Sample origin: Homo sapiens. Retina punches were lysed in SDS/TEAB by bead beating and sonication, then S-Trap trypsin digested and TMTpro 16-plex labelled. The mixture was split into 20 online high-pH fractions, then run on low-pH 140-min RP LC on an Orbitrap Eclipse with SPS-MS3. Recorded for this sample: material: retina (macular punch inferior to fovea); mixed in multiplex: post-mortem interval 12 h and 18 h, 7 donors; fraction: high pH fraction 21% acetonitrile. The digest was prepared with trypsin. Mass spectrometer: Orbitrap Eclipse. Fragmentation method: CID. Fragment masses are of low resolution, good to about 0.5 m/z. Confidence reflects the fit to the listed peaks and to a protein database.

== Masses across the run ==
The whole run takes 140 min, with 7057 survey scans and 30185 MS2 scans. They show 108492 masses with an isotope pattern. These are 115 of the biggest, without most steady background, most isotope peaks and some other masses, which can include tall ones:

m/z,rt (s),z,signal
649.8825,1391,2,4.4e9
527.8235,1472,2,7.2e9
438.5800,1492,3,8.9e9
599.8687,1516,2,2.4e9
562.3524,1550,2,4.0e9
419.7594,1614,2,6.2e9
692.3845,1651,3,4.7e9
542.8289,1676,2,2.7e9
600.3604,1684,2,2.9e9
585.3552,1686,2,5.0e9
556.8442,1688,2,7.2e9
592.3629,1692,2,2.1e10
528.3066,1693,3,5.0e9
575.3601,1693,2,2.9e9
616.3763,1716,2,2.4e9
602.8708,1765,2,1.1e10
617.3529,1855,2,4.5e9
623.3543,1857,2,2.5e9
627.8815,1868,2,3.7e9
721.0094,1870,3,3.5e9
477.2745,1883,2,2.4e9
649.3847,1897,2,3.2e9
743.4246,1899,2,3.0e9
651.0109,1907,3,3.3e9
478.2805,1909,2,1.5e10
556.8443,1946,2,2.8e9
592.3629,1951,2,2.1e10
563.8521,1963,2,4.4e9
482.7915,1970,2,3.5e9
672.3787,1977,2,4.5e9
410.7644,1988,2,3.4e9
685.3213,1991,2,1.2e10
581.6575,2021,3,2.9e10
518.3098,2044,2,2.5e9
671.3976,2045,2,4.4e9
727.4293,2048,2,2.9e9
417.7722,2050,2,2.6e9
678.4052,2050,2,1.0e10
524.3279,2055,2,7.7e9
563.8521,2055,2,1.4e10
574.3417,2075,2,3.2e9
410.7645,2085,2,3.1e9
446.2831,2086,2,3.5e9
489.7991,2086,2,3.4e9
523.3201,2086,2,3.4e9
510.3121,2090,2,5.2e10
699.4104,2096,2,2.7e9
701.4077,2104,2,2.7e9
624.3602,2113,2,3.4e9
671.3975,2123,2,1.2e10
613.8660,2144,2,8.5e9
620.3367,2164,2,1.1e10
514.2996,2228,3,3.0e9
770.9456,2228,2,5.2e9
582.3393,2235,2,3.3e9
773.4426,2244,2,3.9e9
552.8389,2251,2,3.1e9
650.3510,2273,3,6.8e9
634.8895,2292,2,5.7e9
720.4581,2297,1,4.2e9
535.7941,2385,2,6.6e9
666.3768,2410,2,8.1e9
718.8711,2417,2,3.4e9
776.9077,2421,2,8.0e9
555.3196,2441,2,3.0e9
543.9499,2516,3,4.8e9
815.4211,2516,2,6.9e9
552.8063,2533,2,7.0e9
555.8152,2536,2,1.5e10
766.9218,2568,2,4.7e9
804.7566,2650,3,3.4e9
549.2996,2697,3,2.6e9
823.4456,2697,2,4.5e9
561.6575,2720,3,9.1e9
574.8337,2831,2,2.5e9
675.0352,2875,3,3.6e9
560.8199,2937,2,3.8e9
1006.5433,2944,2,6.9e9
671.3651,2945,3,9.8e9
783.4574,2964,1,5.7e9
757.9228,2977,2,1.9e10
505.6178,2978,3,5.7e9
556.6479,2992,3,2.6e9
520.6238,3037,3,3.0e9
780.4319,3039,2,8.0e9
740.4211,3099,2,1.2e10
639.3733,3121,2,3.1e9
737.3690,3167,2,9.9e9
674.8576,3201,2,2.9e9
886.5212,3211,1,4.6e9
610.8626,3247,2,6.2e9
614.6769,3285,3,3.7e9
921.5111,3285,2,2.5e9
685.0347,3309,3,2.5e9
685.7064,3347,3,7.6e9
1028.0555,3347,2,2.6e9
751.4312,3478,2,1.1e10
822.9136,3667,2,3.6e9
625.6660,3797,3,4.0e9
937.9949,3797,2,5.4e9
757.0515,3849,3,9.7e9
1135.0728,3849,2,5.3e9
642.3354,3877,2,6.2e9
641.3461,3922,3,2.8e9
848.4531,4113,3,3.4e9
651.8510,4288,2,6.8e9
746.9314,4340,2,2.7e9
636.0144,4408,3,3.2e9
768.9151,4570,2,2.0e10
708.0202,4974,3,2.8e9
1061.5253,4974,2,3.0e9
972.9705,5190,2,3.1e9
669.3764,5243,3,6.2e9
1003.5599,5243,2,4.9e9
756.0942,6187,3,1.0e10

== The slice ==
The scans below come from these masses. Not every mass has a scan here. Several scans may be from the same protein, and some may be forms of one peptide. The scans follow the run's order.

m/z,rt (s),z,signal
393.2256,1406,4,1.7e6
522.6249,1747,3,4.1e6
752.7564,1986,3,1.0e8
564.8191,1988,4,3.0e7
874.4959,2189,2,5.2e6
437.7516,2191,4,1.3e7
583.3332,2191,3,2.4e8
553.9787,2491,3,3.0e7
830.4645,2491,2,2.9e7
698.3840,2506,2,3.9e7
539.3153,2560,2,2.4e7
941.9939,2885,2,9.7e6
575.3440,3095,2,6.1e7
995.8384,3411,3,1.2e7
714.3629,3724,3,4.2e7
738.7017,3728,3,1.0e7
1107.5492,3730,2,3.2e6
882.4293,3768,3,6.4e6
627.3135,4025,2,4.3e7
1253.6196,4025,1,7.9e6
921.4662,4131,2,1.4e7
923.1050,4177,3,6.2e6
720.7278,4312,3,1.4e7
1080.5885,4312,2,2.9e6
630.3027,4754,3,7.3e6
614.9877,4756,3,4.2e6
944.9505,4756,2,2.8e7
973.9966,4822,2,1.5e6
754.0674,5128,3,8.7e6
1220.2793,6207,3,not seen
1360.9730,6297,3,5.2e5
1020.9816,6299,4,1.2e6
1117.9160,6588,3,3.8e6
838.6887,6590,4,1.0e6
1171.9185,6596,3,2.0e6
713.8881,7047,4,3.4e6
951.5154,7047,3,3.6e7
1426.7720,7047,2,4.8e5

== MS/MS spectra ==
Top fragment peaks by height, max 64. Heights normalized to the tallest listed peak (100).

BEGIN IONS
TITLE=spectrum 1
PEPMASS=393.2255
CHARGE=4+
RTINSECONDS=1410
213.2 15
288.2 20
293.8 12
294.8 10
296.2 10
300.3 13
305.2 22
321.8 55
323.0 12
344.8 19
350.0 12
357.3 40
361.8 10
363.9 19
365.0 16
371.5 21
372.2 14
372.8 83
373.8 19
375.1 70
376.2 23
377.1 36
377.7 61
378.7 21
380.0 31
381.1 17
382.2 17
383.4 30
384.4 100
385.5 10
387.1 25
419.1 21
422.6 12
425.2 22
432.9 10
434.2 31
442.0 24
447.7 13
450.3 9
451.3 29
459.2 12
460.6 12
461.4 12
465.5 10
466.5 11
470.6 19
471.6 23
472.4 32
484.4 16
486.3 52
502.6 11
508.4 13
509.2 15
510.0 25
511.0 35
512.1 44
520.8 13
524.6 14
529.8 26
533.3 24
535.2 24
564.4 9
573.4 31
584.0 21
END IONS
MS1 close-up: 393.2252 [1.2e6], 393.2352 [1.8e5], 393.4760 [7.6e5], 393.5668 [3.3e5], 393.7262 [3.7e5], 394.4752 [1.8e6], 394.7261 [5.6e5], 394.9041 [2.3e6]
First choice: [TMTpro]-VQRPGESSHLR
Confidence: highly likely, 95%
Assignments:
- y(2), 288.2
- y(5)++, 300.3
- y(3), 425.2
- y(8)++, 442.0
- b(6)++, 486.3
- y(4), 512.1
- b(7)++, 529.8
- b(8)++, 573.4
- y(10)++, 584.0

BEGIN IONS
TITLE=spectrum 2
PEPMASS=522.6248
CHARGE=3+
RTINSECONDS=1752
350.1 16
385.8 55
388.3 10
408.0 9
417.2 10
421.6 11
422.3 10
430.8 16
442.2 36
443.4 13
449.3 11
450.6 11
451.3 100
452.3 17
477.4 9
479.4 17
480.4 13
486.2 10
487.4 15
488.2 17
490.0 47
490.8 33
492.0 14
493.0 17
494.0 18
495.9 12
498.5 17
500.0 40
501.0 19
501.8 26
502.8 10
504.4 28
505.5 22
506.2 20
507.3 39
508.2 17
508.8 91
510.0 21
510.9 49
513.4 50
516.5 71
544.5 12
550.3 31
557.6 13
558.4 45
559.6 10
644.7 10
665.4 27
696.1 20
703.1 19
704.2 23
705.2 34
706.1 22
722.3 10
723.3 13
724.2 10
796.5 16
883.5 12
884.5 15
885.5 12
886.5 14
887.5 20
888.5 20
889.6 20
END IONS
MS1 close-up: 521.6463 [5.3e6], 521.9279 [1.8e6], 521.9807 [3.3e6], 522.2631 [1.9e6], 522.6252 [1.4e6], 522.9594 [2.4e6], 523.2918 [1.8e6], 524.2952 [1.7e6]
First choice: [TMTpro]-HQEAMDVK[TMTpro]
Confidence: almost certain, 99%
Assignments:
- b(4)++, 385.8
- b(1), 442.2
- b(1) iso1, 443.4
- y(1), 451.3
- y(1) iso1, 452.3
- b(6)++, 508.8
- prec-H2O+++, 516.5
- y(2), 550.3
- b(7)++, 558.4
- y(3), 665.4
- y(4), 796.5

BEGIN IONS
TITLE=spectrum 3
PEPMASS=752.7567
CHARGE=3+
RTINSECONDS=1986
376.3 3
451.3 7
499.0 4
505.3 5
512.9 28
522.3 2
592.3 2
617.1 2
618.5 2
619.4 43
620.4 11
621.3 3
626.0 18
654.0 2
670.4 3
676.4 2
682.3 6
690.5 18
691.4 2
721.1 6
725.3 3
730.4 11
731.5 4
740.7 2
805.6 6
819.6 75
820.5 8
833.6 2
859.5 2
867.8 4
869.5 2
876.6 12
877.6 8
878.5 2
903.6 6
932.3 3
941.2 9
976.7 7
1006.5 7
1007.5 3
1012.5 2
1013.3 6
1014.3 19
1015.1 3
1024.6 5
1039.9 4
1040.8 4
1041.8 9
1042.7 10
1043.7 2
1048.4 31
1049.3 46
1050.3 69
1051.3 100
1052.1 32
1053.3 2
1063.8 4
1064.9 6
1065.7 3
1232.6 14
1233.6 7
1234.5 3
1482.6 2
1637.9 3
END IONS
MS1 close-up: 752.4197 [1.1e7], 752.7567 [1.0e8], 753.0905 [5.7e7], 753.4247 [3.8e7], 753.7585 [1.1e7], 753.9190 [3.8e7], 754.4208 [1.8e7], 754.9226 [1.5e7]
First choice: [TMTpro]-AESK[TMTpro]PEEEEPAK[TMTpro]
Confidence: almost certain, 99%
Assignments:
- b(1), 376.3
- y(1), 451.3
- b(2), 505.3
- b(4)++, 512.9
- y(2), 522.3
- b(3), 592.3
- y(3), 619.4
- y(3) iso1, 620.4
- b(6)++, 626.0
- b(7)++, 690.5
- y(4)-H2O, 730.4
- b(9)++, 819.6
- y(10)++, 876.6
- b(11)++, 903.6
- y(11)++, 941.2
- y(6), 1006.5
- b(4), 1024.6
- y(8), 1232.6
- y(8) iso1, 1233.6
- b(9), 1637.9

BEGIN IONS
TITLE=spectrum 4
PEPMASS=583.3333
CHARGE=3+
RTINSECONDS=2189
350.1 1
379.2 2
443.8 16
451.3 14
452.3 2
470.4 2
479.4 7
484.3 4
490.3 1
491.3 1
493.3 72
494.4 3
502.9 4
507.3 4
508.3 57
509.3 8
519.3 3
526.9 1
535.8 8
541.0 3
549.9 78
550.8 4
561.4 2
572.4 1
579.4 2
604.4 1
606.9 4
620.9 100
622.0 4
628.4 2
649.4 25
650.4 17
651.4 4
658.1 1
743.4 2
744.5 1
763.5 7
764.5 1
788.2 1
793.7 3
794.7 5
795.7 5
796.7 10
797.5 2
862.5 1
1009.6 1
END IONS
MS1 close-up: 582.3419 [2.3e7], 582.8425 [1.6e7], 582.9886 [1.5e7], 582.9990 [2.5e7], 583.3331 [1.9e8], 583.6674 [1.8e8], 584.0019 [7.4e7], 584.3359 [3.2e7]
First choice: [TMTpro]-AN[Deamidated]HEEVLAAGK[TMTpro]
Confidence: highly likely, 95%
Assignments:
- b(5)++, 443.8
- y(1), 451.3
- y(1) iso1, 452.3
- b(6)-H2O++, 484.3
- b(6)++, 493.3
- y(2), 508.3
- y(2) iso1, 509.3
- b(7)-H2O++, 541.0
- b(7)++, 549.9
- y(3), 579.4
- b(9)++, 620.9
- b(10)++, 649.4
- y(5), 763.5
- y(5) iso1, 764.5

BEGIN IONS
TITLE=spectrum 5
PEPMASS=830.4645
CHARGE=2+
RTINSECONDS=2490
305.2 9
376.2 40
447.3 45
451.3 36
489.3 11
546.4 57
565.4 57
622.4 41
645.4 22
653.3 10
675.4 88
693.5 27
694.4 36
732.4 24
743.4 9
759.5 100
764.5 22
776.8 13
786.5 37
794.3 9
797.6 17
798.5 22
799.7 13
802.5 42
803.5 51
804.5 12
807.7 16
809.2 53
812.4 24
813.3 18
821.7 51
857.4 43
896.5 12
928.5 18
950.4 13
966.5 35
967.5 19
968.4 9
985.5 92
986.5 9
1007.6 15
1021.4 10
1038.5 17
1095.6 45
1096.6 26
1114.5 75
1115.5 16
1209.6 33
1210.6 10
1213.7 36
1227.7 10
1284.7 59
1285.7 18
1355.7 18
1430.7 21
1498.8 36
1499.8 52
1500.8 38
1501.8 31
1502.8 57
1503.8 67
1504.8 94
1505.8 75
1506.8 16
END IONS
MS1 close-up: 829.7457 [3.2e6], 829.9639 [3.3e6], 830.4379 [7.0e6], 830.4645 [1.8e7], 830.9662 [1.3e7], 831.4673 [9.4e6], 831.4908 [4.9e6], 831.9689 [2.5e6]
First choice: [TMTpro]-AAVEGAYENK[TMTpro]
Confidence: almost certain, 99%
Assignments:
- b(1), 376.2
- b(2), 447.3
- y(1), 451.3
- b(3), 546.4
- y(2), 565.4
- b(4), 675.4
- y(3), 694.4
- b(5), 732.4
- b(6), 803.5
- b(6) iso1, 804.5
- prec-H2O++, 821.7
- y(4), 857.4
- y(5), 928.5
- b(7), 966.5
- y(6), 985.5
- y(6) iso1, 986.5
- b(8), 1095.6
- y(7), 1114.5
- y(7) iso1, 1115.5
- b(9), 1209.6
- b(9) iso1, 1210.6
- y(8), 1213.7
- y(9), 1284.7
- y(9) iso1, 1285.7

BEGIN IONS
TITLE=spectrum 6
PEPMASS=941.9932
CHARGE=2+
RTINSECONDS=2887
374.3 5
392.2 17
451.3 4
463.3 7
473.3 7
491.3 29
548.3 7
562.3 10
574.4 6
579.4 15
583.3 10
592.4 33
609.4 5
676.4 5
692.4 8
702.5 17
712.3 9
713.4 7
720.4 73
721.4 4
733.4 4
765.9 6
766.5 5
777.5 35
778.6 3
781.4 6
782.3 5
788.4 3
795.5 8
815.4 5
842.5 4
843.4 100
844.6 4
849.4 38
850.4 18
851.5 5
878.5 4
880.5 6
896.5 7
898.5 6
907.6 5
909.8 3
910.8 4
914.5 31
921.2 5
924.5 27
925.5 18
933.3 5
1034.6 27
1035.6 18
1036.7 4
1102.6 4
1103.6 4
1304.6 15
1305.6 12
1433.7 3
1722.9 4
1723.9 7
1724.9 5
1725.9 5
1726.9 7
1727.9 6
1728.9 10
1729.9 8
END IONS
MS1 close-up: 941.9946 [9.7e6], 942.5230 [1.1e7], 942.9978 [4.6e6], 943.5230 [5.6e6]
First choice: [TMTpro]-WEGGDPGVSN[Deamidated]QK[TMTpro]
Confidence: almost certain, 98%
Assignments:
- y(1), 451.3
- a(1), 463.3
- b(1), 491.3
- y(2)-NH3, 562.3
- y(2), 579.4
- a(2), 592.4
- y(3)-H2O, 676.4
- y(4), 781.4
- b(5), 849.4
- b(5) iso1, 850.4
- y(5), 880.5
- y(7), 1034.6
- y(7) iso1, 1035.6
- b(8), 1102.6
- b(10), 1304.6
- b(10) iso1, 1305.6

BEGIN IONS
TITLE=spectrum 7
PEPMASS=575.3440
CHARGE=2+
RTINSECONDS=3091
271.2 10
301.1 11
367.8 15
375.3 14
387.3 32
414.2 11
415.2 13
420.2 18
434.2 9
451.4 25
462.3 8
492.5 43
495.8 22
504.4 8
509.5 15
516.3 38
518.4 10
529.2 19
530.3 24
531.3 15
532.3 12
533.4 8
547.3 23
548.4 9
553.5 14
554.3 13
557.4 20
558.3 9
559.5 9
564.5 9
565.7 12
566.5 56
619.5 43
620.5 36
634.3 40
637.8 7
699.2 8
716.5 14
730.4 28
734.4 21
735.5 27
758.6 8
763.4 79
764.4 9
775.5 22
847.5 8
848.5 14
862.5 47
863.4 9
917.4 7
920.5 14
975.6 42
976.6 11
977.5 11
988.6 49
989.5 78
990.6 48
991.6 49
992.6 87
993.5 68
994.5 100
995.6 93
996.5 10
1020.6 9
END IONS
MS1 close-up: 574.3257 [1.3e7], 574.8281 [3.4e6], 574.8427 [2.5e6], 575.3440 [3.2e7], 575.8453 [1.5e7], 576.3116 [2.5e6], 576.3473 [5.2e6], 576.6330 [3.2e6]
First choice: [TMTpro]-SIEEVLR
Confidence: less likely, 25%
Runners-up: [TMTpro]-ELSEVLR (less likely, 20%); [TMTpro]-ELSEVIR (less likely, 20%); something else (less likely, 35%)
Assignments, assuming the first:
- y(2)-NH3, 271.2
- y(3), 387.3
- y(4), 516.3
- prec-H2O++, 566.5
- b(3), 634.3
- a(4), 735.5
- y(6), 758.6
- b(4), 763.4
- b(4) iso1, 764.4
- b(5), 862.5
- b(5) iso1, 863.4
- b(6), 975.6
- b(6) iso1, 976.6

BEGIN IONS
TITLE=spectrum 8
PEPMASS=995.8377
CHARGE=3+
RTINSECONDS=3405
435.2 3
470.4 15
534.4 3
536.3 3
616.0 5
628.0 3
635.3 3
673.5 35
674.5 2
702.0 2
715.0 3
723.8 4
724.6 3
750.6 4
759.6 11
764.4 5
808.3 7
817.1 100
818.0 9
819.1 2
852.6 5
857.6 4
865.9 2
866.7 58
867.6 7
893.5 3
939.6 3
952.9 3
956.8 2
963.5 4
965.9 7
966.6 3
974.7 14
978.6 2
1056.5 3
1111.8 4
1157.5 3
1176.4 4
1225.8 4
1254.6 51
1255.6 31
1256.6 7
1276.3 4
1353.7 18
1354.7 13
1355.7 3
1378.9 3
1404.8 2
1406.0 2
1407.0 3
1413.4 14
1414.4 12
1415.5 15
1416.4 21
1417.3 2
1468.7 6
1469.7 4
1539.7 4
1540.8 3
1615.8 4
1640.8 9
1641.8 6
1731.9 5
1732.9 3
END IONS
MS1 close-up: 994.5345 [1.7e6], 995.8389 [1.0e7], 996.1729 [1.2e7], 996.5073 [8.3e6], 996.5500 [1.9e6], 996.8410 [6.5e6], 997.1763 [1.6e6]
First choice: [TMTpro]-K[TMTpro]SDQYDTADVPTYEEVTPYR
Confidence: almost certain, 99%
Assignments:
- y(3), 435.2
- b(3)++, 470.4
- b(4)++, 534.4
- y(4), 536.3
- b(5)++, 616.0
- y(10)++, 628.0
- y(5), 635.3
- b(6)++, 673.5
- b(8)++, 759.6
- y(6), 764.4
- b(9)++, 817.1
- b(10)++, 866.7
- y(7), 893.5
- b(3), 939.6
- y(8), 1056.5
- b(14)++, 1111.8
- y(9), 1157.5
- b(16)++, 1225.8
- y(10), 1254.6
- y(10) iso1, 1255.6
- b(17)++, 1276.3
- y(11), 1353.7
- y(11) iso1, 1354.7
- y(12), 1468.7
- y(12) iso1, 1469.7
- y(13), 1539.7
- y(13) iso1, 1540.8
- b(9)-NH3, 1615.8
- y(14), 1640.8
- y(14) iso1, 1641.8
- b(10), 1731.9
- b(10) iso1, 1732.9

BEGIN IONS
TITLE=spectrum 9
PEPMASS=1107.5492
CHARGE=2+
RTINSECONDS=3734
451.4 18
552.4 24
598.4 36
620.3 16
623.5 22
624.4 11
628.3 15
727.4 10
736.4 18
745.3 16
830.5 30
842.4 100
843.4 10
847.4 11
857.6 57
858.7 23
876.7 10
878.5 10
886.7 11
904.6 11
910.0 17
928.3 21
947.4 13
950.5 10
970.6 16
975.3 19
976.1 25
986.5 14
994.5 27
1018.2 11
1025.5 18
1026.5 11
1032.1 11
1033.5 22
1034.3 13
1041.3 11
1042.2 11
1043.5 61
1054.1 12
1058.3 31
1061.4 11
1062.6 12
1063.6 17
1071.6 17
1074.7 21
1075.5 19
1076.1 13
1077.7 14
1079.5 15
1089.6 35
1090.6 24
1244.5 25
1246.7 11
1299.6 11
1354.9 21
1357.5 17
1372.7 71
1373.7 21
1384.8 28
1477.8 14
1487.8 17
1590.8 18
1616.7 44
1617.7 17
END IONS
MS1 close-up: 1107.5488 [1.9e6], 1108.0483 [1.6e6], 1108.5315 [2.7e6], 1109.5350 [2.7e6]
First choice: [TMTpro]-C[Carbamidomethyl]YVDGSEEIGSDFK[TMTpro]
Confidence: almost certain, 99%
Assignments:
- y(1), 451.4
- y(2), 598.4
- b(2), 628.3
- b(3), 727.4
- b(4), 842.4
- b(4) iso1, 843.4
- y(5), 857.6
- y(5) iso1, 858.7
- y(6), 970.6
- b(6), 986.5
- b(8), 1244.5
- b(9), 1357.5
- y(10), 1372.7
- y(10) iso1, 1373.7
- y(11), 1487.8
- b(12), 1616.7
- b(12) iso1, 1617.7

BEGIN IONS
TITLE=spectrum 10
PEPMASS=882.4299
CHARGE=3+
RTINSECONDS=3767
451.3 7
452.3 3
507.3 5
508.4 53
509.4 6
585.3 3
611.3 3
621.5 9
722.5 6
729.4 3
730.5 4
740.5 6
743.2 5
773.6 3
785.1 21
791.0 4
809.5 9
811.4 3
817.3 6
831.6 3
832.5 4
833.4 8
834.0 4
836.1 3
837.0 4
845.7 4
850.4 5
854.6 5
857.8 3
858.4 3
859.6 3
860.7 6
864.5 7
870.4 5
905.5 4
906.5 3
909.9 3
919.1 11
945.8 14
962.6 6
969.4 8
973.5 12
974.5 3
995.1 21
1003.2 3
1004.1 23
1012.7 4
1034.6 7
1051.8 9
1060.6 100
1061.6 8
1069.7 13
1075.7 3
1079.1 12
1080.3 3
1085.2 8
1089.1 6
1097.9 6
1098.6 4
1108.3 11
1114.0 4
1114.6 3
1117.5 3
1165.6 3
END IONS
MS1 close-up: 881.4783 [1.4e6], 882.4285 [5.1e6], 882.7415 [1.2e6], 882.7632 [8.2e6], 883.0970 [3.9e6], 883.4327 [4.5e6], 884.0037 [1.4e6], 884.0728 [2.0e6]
First choice: [TMTpro]-FDYSGVGSSDGN[Deamidated]SEESTLGK[TMTpro]
Confidence: highly likely, 90%
Assignments:
- y(1), 451.3
- y(2), 508.4
- y(2) iso1, 509.4
- y(3), 621.5
- y(4), 722.5
- b(3), 730.5
- y(5), 809.5
- b(4), 817.3
- y(14)++, 837.0
- b(15)++, 919.1
- b(6), 973.5
- b(6) iso1, 974.5
- b(17)-H2O++, 1004.1
- b(18)-H2O++, 1060.6
- b(18)++, 1069.7
- b(8), 1117.5

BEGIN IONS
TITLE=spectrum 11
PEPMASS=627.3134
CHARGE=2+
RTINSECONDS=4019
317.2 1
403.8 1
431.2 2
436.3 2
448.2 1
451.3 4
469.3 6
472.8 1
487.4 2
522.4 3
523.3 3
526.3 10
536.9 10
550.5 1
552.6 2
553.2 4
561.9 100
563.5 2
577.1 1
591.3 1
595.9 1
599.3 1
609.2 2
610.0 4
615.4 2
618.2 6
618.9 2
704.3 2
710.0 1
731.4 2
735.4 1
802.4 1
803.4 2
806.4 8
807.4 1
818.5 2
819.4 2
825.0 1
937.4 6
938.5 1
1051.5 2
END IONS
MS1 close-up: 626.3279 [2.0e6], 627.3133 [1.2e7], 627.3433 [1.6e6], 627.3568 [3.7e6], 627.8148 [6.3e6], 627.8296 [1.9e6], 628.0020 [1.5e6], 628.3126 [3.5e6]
First choice: [TMTpro]-MSPDAMNAL
Confidence: highly likely, 90%
Assignments:
- b(1), 436.3
- b(2), 523.3
- b(5), 806.4
- b(5) iso1, 807.4
- b(6), 937.4
- b(6) iso1, 938.5
- b(7), 1051.5

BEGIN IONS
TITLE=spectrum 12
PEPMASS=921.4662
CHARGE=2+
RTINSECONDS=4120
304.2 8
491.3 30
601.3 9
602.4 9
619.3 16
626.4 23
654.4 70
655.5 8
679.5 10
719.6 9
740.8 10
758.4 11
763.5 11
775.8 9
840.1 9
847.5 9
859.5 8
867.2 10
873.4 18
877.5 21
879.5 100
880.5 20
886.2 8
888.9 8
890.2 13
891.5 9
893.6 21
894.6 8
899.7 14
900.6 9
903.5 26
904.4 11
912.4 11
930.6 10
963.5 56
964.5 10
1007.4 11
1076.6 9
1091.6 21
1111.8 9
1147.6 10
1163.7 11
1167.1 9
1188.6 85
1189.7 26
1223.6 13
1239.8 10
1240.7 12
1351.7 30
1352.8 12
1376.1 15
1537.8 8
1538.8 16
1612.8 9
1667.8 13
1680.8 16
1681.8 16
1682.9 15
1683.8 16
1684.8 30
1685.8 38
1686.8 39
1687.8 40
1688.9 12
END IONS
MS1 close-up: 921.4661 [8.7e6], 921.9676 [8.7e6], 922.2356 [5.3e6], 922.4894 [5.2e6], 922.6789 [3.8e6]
First choice: [TMTpro]-GEYPPDLFSVEER
Confidence: almost certain, 99%
Assignments:
- y(2), 304.2
- b(2), 491.3
- y(5)-H2O, 601.3
- y(5), 619.3
- a(3), 626.4
- b(3), 654.4
- b(3) iso1, 655.5
- y(12)++, 740.8
- y(7), 879.5
- y(7) iso1, 880.5
- prec-H2O++, 912.4
- b(6), 963.5
- b(6) iso1, 964.5
- b(7), 1076.6
- y(9), 1091.6
- y(10), 1188.6
- y(10) iso1, 1189.7
- b(8), 1223.6
- y(11), 1351.7
- y(11) iso1, 1352.8
- b(11), 1538.8
- b(12), 1667.8

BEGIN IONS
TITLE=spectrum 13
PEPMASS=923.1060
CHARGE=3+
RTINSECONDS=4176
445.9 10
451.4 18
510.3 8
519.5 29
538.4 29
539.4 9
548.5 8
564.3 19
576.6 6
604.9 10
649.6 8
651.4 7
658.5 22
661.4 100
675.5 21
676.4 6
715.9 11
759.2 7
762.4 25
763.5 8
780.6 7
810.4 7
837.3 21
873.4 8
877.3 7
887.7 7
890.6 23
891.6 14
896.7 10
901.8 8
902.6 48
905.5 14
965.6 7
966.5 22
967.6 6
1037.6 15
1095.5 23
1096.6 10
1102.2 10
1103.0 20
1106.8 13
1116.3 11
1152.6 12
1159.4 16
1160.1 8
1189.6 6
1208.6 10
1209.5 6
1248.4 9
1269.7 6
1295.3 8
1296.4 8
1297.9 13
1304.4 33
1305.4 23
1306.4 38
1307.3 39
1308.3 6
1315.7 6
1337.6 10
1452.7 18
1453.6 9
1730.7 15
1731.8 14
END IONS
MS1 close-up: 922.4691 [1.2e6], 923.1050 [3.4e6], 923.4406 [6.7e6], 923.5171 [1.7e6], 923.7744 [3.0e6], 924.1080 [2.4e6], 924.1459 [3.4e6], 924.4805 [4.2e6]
First choice: [TMTpro]-SGDSWEELEDYDFGASHSK[TMTpro]
Confidence: almost certain, 99%
Assignments:
- y(6)++, 445.9
- y(1), 451.4
- y(7)++, 519.5
- y(2), 538.4
- y(2) iso1, 539.4
- b(7)++, 548.5
- b(3), 564.3
- b(8)++, 604.9
- y(9)-H2O++, 649.6
- b(4), 651.4
- y(9)++, 658.5
- y(3), 675.5
- y(3) iso1, 676.4
- y(10)++, 715.9
- y(4), 762.4
- y(4) iso1, 763.5
- y(11)++, 780.6
- b(5) or y(12)++, 837.3
- y(6)-NH3, 873.4
- y(6), 890.6
- y(6) iso1, 891.6
- y(13)++, 901.8
- b(6), 966.5
- b(6) iso1, 967.6
- y(7), 1037.6
- b(7), 1095.5
- b(7) iso1, 1096.6
- b(17)-H2O++, 1106.8
- y(8), 1152.6
- y(17)++, 1160.1
- b(8), 1208.6
- b(8) iso1, 1209.5
- y(9), 1315.7
- b(9), 1337.6
- b(10), 1452.7
- b(10) iso1, 1453.6
- b(12), 1730.7
- b(12) iso1, 1731.8

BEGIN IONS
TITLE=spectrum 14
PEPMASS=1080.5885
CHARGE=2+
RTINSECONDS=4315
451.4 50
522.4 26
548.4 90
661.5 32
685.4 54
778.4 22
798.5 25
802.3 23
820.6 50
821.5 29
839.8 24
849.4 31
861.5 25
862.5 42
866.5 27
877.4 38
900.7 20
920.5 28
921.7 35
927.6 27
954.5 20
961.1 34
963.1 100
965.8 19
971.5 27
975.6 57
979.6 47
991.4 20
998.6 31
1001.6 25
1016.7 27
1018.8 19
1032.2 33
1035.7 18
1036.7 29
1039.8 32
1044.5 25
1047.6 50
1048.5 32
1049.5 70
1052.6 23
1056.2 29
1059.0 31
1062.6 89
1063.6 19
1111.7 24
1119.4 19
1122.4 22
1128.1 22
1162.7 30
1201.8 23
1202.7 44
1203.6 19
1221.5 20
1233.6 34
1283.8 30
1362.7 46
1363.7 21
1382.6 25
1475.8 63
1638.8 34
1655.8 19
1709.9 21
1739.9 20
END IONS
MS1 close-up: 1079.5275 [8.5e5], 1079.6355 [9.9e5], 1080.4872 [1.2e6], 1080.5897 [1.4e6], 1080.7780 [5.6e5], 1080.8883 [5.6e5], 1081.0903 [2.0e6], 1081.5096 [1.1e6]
First choice: [TMTpro]-AEGSEAAELAEIYAK[TMTpro]
Confidence: almost certain, 99%
Assignments:
- y(1), 451.4
- y(2), 522.4
- y(3), 685.4
- b(5), 778.4
- y(4), 798.5
- b(6), 849.4
- b(7), 920.5
- y(5), 927.6
- y(6), 998.6
- b(8), 1049.5
- y(7), 1111.7
- b(9), 1162.7
- b(10), 1233.6
- b(11), 1362.7
- b(11) iso1, 1363.7
- b(12), 1475.8
- b(13), 1638.8
- y(13), 1655.8
- b(14), 1709.9

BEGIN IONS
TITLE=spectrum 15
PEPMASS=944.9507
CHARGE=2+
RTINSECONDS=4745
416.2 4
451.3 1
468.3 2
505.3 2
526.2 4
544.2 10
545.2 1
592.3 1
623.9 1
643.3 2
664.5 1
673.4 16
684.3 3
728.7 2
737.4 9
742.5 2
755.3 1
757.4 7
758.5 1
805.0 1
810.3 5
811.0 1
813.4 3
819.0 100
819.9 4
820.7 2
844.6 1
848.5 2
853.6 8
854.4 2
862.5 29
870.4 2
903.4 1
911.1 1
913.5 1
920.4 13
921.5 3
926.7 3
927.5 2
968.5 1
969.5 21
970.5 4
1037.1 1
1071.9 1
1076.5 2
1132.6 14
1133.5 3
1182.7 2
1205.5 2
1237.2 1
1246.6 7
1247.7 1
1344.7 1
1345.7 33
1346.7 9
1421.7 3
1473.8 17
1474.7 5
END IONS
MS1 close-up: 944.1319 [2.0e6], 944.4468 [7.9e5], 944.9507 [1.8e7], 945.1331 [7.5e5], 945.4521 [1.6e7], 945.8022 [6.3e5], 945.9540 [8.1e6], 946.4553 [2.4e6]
First choice: [TMTpro]-YSEEGVYNVQYSF
Confidence: almost certain, 99%
Assignments:
- y(3), 416.2
- b(1), 468.3
- y(4)-H2O, 526.2
- y(4), 544.2
- y(4) iso1, 545.2
- y(5), 643.3
- b(3), 684.3
- y(6), 757.4
- y(6) iso1, 758.5
- b(4), 813.4
- b(5), 870.4
- y(7), 920.4
- y(7) iso1, 921.5
- b(6), 969.5
- b(6) iso1, 970.5
- b(7), 1132.6
- b(7) iso1, 1133.5
- y(10), 1205.5
- b(8), 1246.6
- b(8) iso1, 1247.7
- b(9), 1345.7
- b(9) iso1, 1346.7
- y(12), 1421.7
- b(10), 1473.8
- b(10) iso1, 1474.7

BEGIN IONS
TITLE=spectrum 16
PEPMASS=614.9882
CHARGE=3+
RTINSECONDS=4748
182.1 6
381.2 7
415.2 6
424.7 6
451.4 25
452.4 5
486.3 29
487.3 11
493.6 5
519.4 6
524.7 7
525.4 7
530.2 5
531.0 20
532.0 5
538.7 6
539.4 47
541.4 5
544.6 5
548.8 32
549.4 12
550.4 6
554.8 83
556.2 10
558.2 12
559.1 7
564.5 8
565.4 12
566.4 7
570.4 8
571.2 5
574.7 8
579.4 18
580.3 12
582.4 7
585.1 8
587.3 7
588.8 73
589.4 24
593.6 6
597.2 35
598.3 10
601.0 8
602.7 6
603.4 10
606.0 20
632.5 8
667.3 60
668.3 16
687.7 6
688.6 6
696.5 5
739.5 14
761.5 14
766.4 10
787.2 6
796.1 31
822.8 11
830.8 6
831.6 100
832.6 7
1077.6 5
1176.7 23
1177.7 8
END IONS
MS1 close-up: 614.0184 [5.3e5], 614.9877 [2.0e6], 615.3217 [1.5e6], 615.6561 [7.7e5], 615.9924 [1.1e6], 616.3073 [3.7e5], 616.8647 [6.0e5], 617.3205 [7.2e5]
First choice: [TMTpro]-TILESNDVP[Oxidation]GMLAY
Confidence: about even, 45%
Runners-up: [TMTpro]-TILESNDVPGM[Oxidation]LAY (about even, 45%)
Assignments, assuming the first:
- y(1), 182.1
- b(2), 519.4
- b(7)++, 539.4
- b(8)++, 588.8
- b(3), 632.5
- y(6), 667.3
- y(6) iso1, 668.3
- b(11)++, 739.5
- b(4), 761.5
- y(7), 766.4
- b(12)++, 796.1
- b(13)++, 831.6
- b(7), 1077.6
- b(8), 1176.7
- b(8) iso1, 1177.7

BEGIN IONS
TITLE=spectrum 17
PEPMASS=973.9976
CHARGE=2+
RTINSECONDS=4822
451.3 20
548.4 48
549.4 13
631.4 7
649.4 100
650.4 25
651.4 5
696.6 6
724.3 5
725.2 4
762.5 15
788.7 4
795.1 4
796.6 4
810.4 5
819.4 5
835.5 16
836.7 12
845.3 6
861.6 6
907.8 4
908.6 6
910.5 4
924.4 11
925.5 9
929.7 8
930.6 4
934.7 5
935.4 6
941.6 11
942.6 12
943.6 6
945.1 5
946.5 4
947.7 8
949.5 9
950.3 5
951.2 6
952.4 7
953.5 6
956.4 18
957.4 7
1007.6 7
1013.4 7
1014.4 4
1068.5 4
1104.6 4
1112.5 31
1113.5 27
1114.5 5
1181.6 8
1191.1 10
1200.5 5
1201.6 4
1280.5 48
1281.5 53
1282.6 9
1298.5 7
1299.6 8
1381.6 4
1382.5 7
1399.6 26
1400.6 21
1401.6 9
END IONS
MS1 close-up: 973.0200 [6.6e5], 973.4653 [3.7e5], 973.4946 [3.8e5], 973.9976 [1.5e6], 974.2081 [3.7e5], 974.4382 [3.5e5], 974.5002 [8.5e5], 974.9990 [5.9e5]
First choice: no confident match

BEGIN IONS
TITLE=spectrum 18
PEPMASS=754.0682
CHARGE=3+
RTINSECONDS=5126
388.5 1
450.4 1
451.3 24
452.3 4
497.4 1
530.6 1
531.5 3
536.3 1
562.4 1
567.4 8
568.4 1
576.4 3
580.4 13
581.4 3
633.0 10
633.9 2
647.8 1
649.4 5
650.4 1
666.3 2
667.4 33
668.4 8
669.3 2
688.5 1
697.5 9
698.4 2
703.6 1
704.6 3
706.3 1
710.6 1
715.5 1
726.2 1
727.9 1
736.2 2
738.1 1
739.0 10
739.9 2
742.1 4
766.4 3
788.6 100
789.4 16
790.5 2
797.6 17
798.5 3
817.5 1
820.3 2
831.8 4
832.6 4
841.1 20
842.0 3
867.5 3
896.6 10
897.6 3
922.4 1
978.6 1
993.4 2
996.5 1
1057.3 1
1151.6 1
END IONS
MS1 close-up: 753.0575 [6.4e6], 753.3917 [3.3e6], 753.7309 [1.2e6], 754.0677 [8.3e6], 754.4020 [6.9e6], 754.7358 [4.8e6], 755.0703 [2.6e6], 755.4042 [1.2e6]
First choice: [TMTpro]-EEEMVASALETVSEK[TMTpro]
Confidence: almost certain, 99%
Assignments:
- y(1), 451.3
- y(1) iso1, 452.3
- b(8)-H2O++, 567.4
- b(8)++, 576.4
- y(2), 580.4
- y(2) iso1, 581.4
- b(9)++, 633.0
- y(3)-H2O, 649.4
- y(3)-H2O iso1, 650.4
- y(3), 667.4
- y(3) iso1, 668.4
- b(10)++, 697.5
- b(11)-H2O++, 739.0
- y(4), 766.4
- b(12)-H2O++, 788.6
- b(12)++, 797.6
- b(13)-H2O++, 831.8
- b(13)++, 841.1
- y(5), 867.5
- b(14)-H2O++, 896.6
- b(6), 993.4

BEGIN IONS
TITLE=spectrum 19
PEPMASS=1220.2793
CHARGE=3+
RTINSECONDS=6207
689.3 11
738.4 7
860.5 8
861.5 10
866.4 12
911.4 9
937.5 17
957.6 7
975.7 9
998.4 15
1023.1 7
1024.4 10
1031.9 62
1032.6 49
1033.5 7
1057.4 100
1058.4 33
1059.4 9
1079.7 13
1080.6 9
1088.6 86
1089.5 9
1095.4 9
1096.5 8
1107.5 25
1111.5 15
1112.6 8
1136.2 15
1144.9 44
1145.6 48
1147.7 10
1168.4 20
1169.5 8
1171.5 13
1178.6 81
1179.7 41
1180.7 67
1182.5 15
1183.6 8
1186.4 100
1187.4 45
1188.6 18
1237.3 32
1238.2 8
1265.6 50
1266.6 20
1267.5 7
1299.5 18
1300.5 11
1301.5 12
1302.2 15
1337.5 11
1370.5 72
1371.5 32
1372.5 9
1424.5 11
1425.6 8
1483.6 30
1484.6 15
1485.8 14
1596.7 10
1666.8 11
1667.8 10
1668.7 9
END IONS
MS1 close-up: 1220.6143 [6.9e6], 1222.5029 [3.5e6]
First choice: [TMTpro]-QAAYQAGLASPENSEQLIIALEPEAASIYC[Trioxidation]R
Confidence: less likely, 35%
Runners-up: something else (more likely than not, 65%)
Assignments:
- y(5), 689.3
- b(4), 738.4
- b(5), 866.4
- b(15)++, 911.4
- b(6), 937.5
- b(17)-H2O++, 1023.1
- b(17)++, 1031.9
- y(9), 1057.4
- y(9) iso1, 1058.4
- b(18)-H2O++, 1079.7
- b(18)++, 1088.6
- b(8), 1107.5
- b(19)-H2O++, 1136.2
- b(19)++, 1144.9
- y(10)-H2O, 1168.4
- b(9), 1178.6
- b(9) iso1, 1179.7
- b(20)++, 1180.7
- y(10), 1186.4
- y(10) iso1, 1187.4
- b(21)++, 1237.3
- b(10), 1265.6
- b(10) iso1, 1266.6
- y(11), 1299.5
- y(11) iso1, 1300.5
- b(22)++, 1302.2
- y(12), 1370.5
- y(12) iso1, 1371.5
- y(13), 1483.6
- y(13) iso1, 1484.6
- y(14), 1596.7

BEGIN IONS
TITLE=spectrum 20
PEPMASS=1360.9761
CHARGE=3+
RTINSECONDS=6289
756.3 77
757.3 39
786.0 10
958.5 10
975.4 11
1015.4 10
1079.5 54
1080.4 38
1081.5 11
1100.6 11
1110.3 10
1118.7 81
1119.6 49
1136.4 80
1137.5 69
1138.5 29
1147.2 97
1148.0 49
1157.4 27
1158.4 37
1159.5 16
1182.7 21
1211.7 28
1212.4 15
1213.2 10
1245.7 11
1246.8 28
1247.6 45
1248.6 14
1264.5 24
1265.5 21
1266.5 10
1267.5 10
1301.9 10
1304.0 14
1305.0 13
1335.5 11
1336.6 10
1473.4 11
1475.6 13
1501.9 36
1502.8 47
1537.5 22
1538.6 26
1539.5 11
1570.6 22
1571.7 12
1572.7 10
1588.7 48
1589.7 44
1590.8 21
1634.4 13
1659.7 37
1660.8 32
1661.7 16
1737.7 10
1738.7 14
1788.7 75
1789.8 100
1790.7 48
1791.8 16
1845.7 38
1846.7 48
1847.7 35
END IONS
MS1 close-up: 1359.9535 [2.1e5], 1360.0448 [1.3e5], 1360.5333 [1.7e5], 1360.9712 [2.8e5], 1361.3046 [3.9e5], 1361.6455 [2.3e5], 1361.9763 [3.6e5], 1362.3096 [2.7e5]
First choice: [TMTpro]-VWDFYTEETLAEGPPYDWELAQGPPEPPEEER
Confidence: highly likely, 90%
Assignments:
- y(6), 756.3
- y(6) iso1, 757.3
- b(5), 1015.4
- y(9), 1079.5
- y(9) iso1, 1080.4
- y(19)++, 1118.7
- y(10), 1136.4
- y(10) iso1, 1137.5
- y(20)++, 1147.2
- y(21)++, 1211.7
- y(11), 1264.5
- y(11) iso1, 1265.5
- y(23)++, 1304.0
- y(12), 1335.5
- y(12) iso1, 1336.6
- b(22)++, 1473.4
- b(9), 1475.6
- b(23)++, 1501.9
- b(10)-H2O, 1570.6
- b(10)-H2O iso1, 1571.7
- b(10), 1588.7
- b(10) iso1, 1589.7
- b(11), 1659.7
- b(11) iso1, 1660.8
- b(12), 1788.7
- b(12) iso1, 1789.8
- b(13), 1845.7
- b(13) iso1, 1846.7

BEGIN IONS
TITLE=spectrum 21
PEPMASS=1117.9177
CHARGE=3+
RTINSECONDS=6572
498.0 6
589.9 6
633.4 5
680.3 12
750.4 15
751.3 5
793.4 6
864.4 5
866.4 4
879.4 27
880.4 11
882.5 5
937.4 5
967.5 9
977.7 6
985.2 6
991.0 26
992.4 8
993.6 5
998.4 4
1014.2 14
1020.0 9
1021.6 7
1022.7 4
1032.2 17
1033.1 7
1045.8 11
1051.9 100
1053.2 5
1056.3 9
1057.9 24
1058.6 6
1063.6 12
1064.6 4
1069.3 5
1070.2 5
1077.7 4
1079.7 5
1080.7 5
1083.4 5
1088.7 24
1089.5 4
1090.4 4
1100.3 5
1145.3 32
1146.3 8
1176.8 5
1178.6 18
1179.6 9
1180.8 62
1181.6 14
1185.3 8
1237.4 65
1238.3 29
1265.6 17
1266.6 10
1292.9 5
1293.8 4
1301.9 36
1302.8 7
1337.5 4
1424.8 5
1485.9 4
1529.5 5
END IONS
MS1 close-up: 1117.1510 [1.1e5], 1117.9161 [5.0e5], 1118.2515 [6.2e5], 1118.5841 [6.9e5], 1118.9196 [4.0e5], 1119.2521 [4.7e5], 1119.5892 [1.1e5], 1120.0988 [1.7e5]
First choice: [TMTpro]-QAAYQAGLASPENSEQLIIALEPEAASIY
Confidence: highly likely, 90%
Assignments:
- y(7), 750.4
- y(7) iso1, 751.3
- b(5), 866.4
- y(8), 879.4
- y(8) iso1, 880.4
- b(6), 937.4
- y(9), 992.4
- b(17)++, 1032.2
- y(10), 1063.6
- y(10) iso1, 1064.6
- b(18)++, 1088.7
- b(19)++, 1145.3
- b(9), 1178.6
- b(9) iso1, 1179.6
- b(20)++, 1180.8
- b(21)++, 1237.4
- b(10), 1265.6
- b(10) iso1, 1266.6
- b(22)++, 1301.9
- b(26)++, 1485.9
- b(27)++, 1529.5

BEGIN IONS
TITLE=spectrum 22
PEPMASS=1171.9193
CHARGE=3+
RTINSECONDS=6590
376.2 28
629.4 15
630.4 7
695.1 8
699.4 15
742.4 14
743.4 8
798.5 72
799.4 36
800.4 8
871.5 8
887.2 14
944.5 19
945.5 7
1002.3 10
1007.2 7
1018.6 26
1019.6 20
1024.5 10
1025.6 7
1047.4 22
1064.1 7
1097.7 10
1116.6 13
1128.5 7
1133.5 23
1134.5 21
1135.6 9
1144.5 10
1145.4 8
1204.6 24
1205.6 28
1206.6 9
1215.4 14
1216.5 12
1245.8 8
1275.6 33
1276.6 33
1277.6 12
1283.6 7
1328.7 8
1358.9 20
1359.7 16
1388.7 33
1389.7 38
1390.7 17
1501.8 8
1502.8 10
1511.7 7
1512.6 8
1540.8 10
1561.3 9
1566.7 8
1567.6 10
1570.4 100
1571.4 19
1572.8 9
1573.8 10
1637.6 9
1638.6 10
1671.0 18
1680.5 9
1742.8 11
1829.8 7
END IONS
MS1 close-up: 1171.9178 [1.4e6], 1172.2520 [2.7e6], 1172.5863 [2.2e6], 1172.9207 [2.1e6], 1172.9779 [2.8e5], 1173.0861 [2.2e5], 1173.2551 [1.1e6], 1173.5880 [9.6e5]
First choice: not identified

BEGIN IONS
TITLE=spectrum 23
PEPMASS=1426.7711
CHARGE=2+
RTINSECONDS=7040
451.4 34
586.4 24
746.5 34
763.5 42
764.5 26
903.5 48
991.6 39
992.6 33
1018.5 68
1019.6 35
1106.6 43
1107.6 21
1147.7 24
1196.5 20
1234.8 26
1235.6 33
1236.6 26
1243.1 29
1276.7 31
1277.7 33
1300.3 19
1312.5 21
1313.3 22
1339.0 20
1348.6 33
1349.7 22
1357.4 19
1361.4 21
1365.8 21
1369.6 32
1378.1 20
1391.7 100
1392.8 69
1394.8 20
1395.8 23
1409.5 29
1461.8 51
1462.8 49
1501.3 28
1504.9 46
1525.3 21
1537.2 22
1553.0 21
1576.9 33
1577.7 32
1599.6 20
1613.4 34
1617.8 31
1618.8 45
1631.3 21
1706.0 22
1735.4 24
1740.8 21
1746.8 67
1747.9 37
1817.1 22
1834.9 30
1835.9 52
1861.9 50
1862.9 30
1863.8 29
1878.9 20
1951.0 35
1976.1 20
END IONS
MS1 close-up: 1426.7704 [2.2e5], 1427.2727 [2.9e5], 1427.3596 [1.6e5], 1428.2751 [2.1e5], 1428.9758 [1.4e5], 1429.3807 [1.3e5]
First choice: [TMTpro]-LSVGLEDEEDLLEDLDQALK[TMTpro]
Confidence: almost certain, 99%
Assignments:
- y(1), 451.4
- b(3)-H2O, 586.4
- y(4), 763.5
- y(4) iso1, 764.5
- b(6), 903.5
- y(6), 991.6
- b(7), 1018.5
- b(7) iso1, 1019.6
- y(7), 1106.6
- y(7) iso1, 1107.6
- b(8), 1147.7
- y(8), 1235.6
- y(8) iso1, 1236.6
- b(9), 1276.7
- y(9), 1348.6
- y(9) iso1, 1349.7
- b(10), 1391.7
- b(10) iso1, 1392.8
- y(10), 1461.8
- y(10) iso1, 1462.8
- b(11), 1504.9
- y(11), 1576.9
- y(11) iso1, 1577.7
- b(12), 1617.8
- y(12), 1706.0
- b(13), 1746.8
- b(13) iso1, 1747.9
- y(13), 1834.9
- b(14), 1861.9
- b(14) iso1, 1862.9

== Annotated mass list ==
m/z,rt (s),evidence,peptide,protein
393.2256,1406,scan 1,[TMTpro]-VQRPGESSHLR,SBF1
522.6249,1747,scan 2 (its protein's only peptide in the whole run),[TMTpro]-HQEAMDVK[TMTpro],EPC1 (rests on one peptide)
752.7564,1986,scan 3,[TMTpro]-AESK[TMTpro]PEEEEPAK[TMTpro],SLC24A1
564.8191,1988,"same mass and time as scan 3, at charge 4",[TMTpro]-AESK[TMTpro]PEEEEPAK[TMTpro],SLC24A1
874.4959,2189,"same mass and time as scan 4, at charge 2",[TMTpro]-AN[Deamidated]HEEVLAAGK[TMTpro],PNP
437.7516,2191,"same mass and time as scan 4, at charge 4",[TMTpro]-AN[Deamidated]HEEVLAAGK[TMTpro],PNP
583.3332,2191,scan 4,[TMTpro]-AN[Deamidated]HEEVLAAGK[TMTpro],PNP
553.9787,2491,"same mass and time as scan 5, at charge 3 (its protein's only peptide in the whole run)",[TMTpro]-AAVEGAYENK[TMTpro],CRMP1 (rests on one peptide)
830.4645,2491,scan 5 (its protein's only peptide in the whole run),[TMTpro]-AAVEGAYENK[TMTpro],CRMP1 (rests on one peptide)
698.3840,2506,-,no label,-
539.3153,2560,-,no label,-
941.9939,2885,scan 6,[TMTpro]-WEGGDPGVSN[Deamidated]QK[TMTpro],HSPA12A
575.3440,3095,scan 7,[TMTpro]-SIEEVLR (only a guess),-
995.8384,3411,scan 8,[TMTpro]-K[TMTpro]SDQYDTADVPTYEEVTPYR,MPP7
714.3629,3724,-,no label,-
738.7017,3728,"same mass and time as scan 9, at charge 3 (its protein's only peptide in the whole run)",[TMTpro]-C[Carbamidomethyl]YVDGSEEIGSDFK[TMTpro],CXADR (rests on one peptide)
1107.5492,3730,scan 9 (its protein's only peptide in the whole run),[TMTpro]-C[Carbamidomethyl]YVDGSEEIGSDFK[TMTpro],CXADR (rests on one peptide)
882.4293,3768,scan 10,[TMTpro]-FDYSGVGSSDGN[Deamidated]SEESTLGK[TMTpro],ABHD10
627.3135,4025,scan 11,[TMTpro]-MSPDAMNAL,HSPA12A
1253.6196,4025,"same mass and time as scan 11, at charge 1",[TMTpro]-MSPDAMNAL,HSPA12A
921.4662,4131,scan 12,[TMTpro]-GEYPPDLFSVEER,SLC24A1
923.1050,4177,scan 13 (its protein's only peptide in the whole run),[TMTpro]-SGDSWEELEDYDFGASHSK[TMTpro],MAK (rests on one peptide)
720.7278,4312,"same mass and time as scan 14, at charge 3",[TMTpro]-AEGSEAAELAEIYAK[TMTpro],ABCF3
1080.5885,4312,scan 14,[TMTpro]-AEGSEAAELAEIYAK[TMTpro],ABCF3
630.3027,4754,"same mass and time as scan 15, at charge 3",[TMTpro]-YSEEGVYNVQYSF,ABHD10
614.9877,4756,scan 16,[TMTpro]-TILESNDVP[Oxidation]GMLAY (site uncertain),PSMD1
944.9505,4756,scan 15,[TMTpro]-YSEEGVYNVQYSF,ABHD10
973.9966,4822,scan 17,no label,-
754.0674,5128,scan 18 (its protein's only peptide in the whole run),[TMTpro]-EEEMVASALETVSEK[TMTpro],VPS36 (rests on one peptide)
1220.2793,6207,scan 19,[TMTpro]-QAAYQAGLASPENSEQLIIALEPEAASIYC[Trioxidation]R (only a guess),"HSPA12A, if the peptide is right"
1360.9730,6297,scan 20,[TMTpro]-VWDFYTEETLAEGPPYDWELAQGPPEPPEEER,SBF1
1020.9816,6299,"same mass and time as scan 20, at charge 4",[TMTpro]-VWDFYTEETLAEGPPYDWELAQGPPEPPEEER,SBF1
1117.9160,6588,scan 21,[TMTpro]-QAAYQAGLASPENSEQLIIALEPEAASIY,HSPA12A
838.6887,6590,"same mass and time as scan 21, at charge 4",[TMTpro]-QAAYQAGLASPENSEQLIIALEPEAASIY,HSPA12A
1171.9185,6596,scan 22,no label,-
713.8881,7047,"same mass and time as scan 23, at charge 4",[TMTpro]-LSVGLEDEEDLLEDLDQALK[TMTpro],CTH
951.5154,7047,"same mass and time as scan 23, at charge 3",[TMTpro]-LSVGLEDEEDLLEDLDQALK[TMTpro],CTH
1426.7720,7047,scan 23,[TMTpro]-LSVGLEDEEDLLEDLDQALK[TMTpro],CTH

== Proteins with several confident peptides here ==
- Scans 1 and 20: 2 peptides of Myotubularin-related protein 5 (SBF1, O95248). These scans cover residues 490-500 and 1592-1623 of its 1868 residues.
- Scans 3 and 12: 2 peptides of Sodium/potassium/calcium exchanger 1 (SLC24A1, O60721). These scans cover residues 438-450 and 708-719 of its 1099 residues.
- Scans 6, 11 and 21: 3 peptides of Heat shock 70 kDa protein 12A (HSPA12A, O43301). These scans cover residues 87-98, 217-245 and 443-451 of its 675 residues. Scan 19 may belong here too.
- Scans 10 and 15: 2 peptides of Palmitoyl-protein thioesterase ABHD10, mitochondrial (ABHD10, Q9NUJ1). These scans cover residues 110-129 and 209-221 of its 306 residues.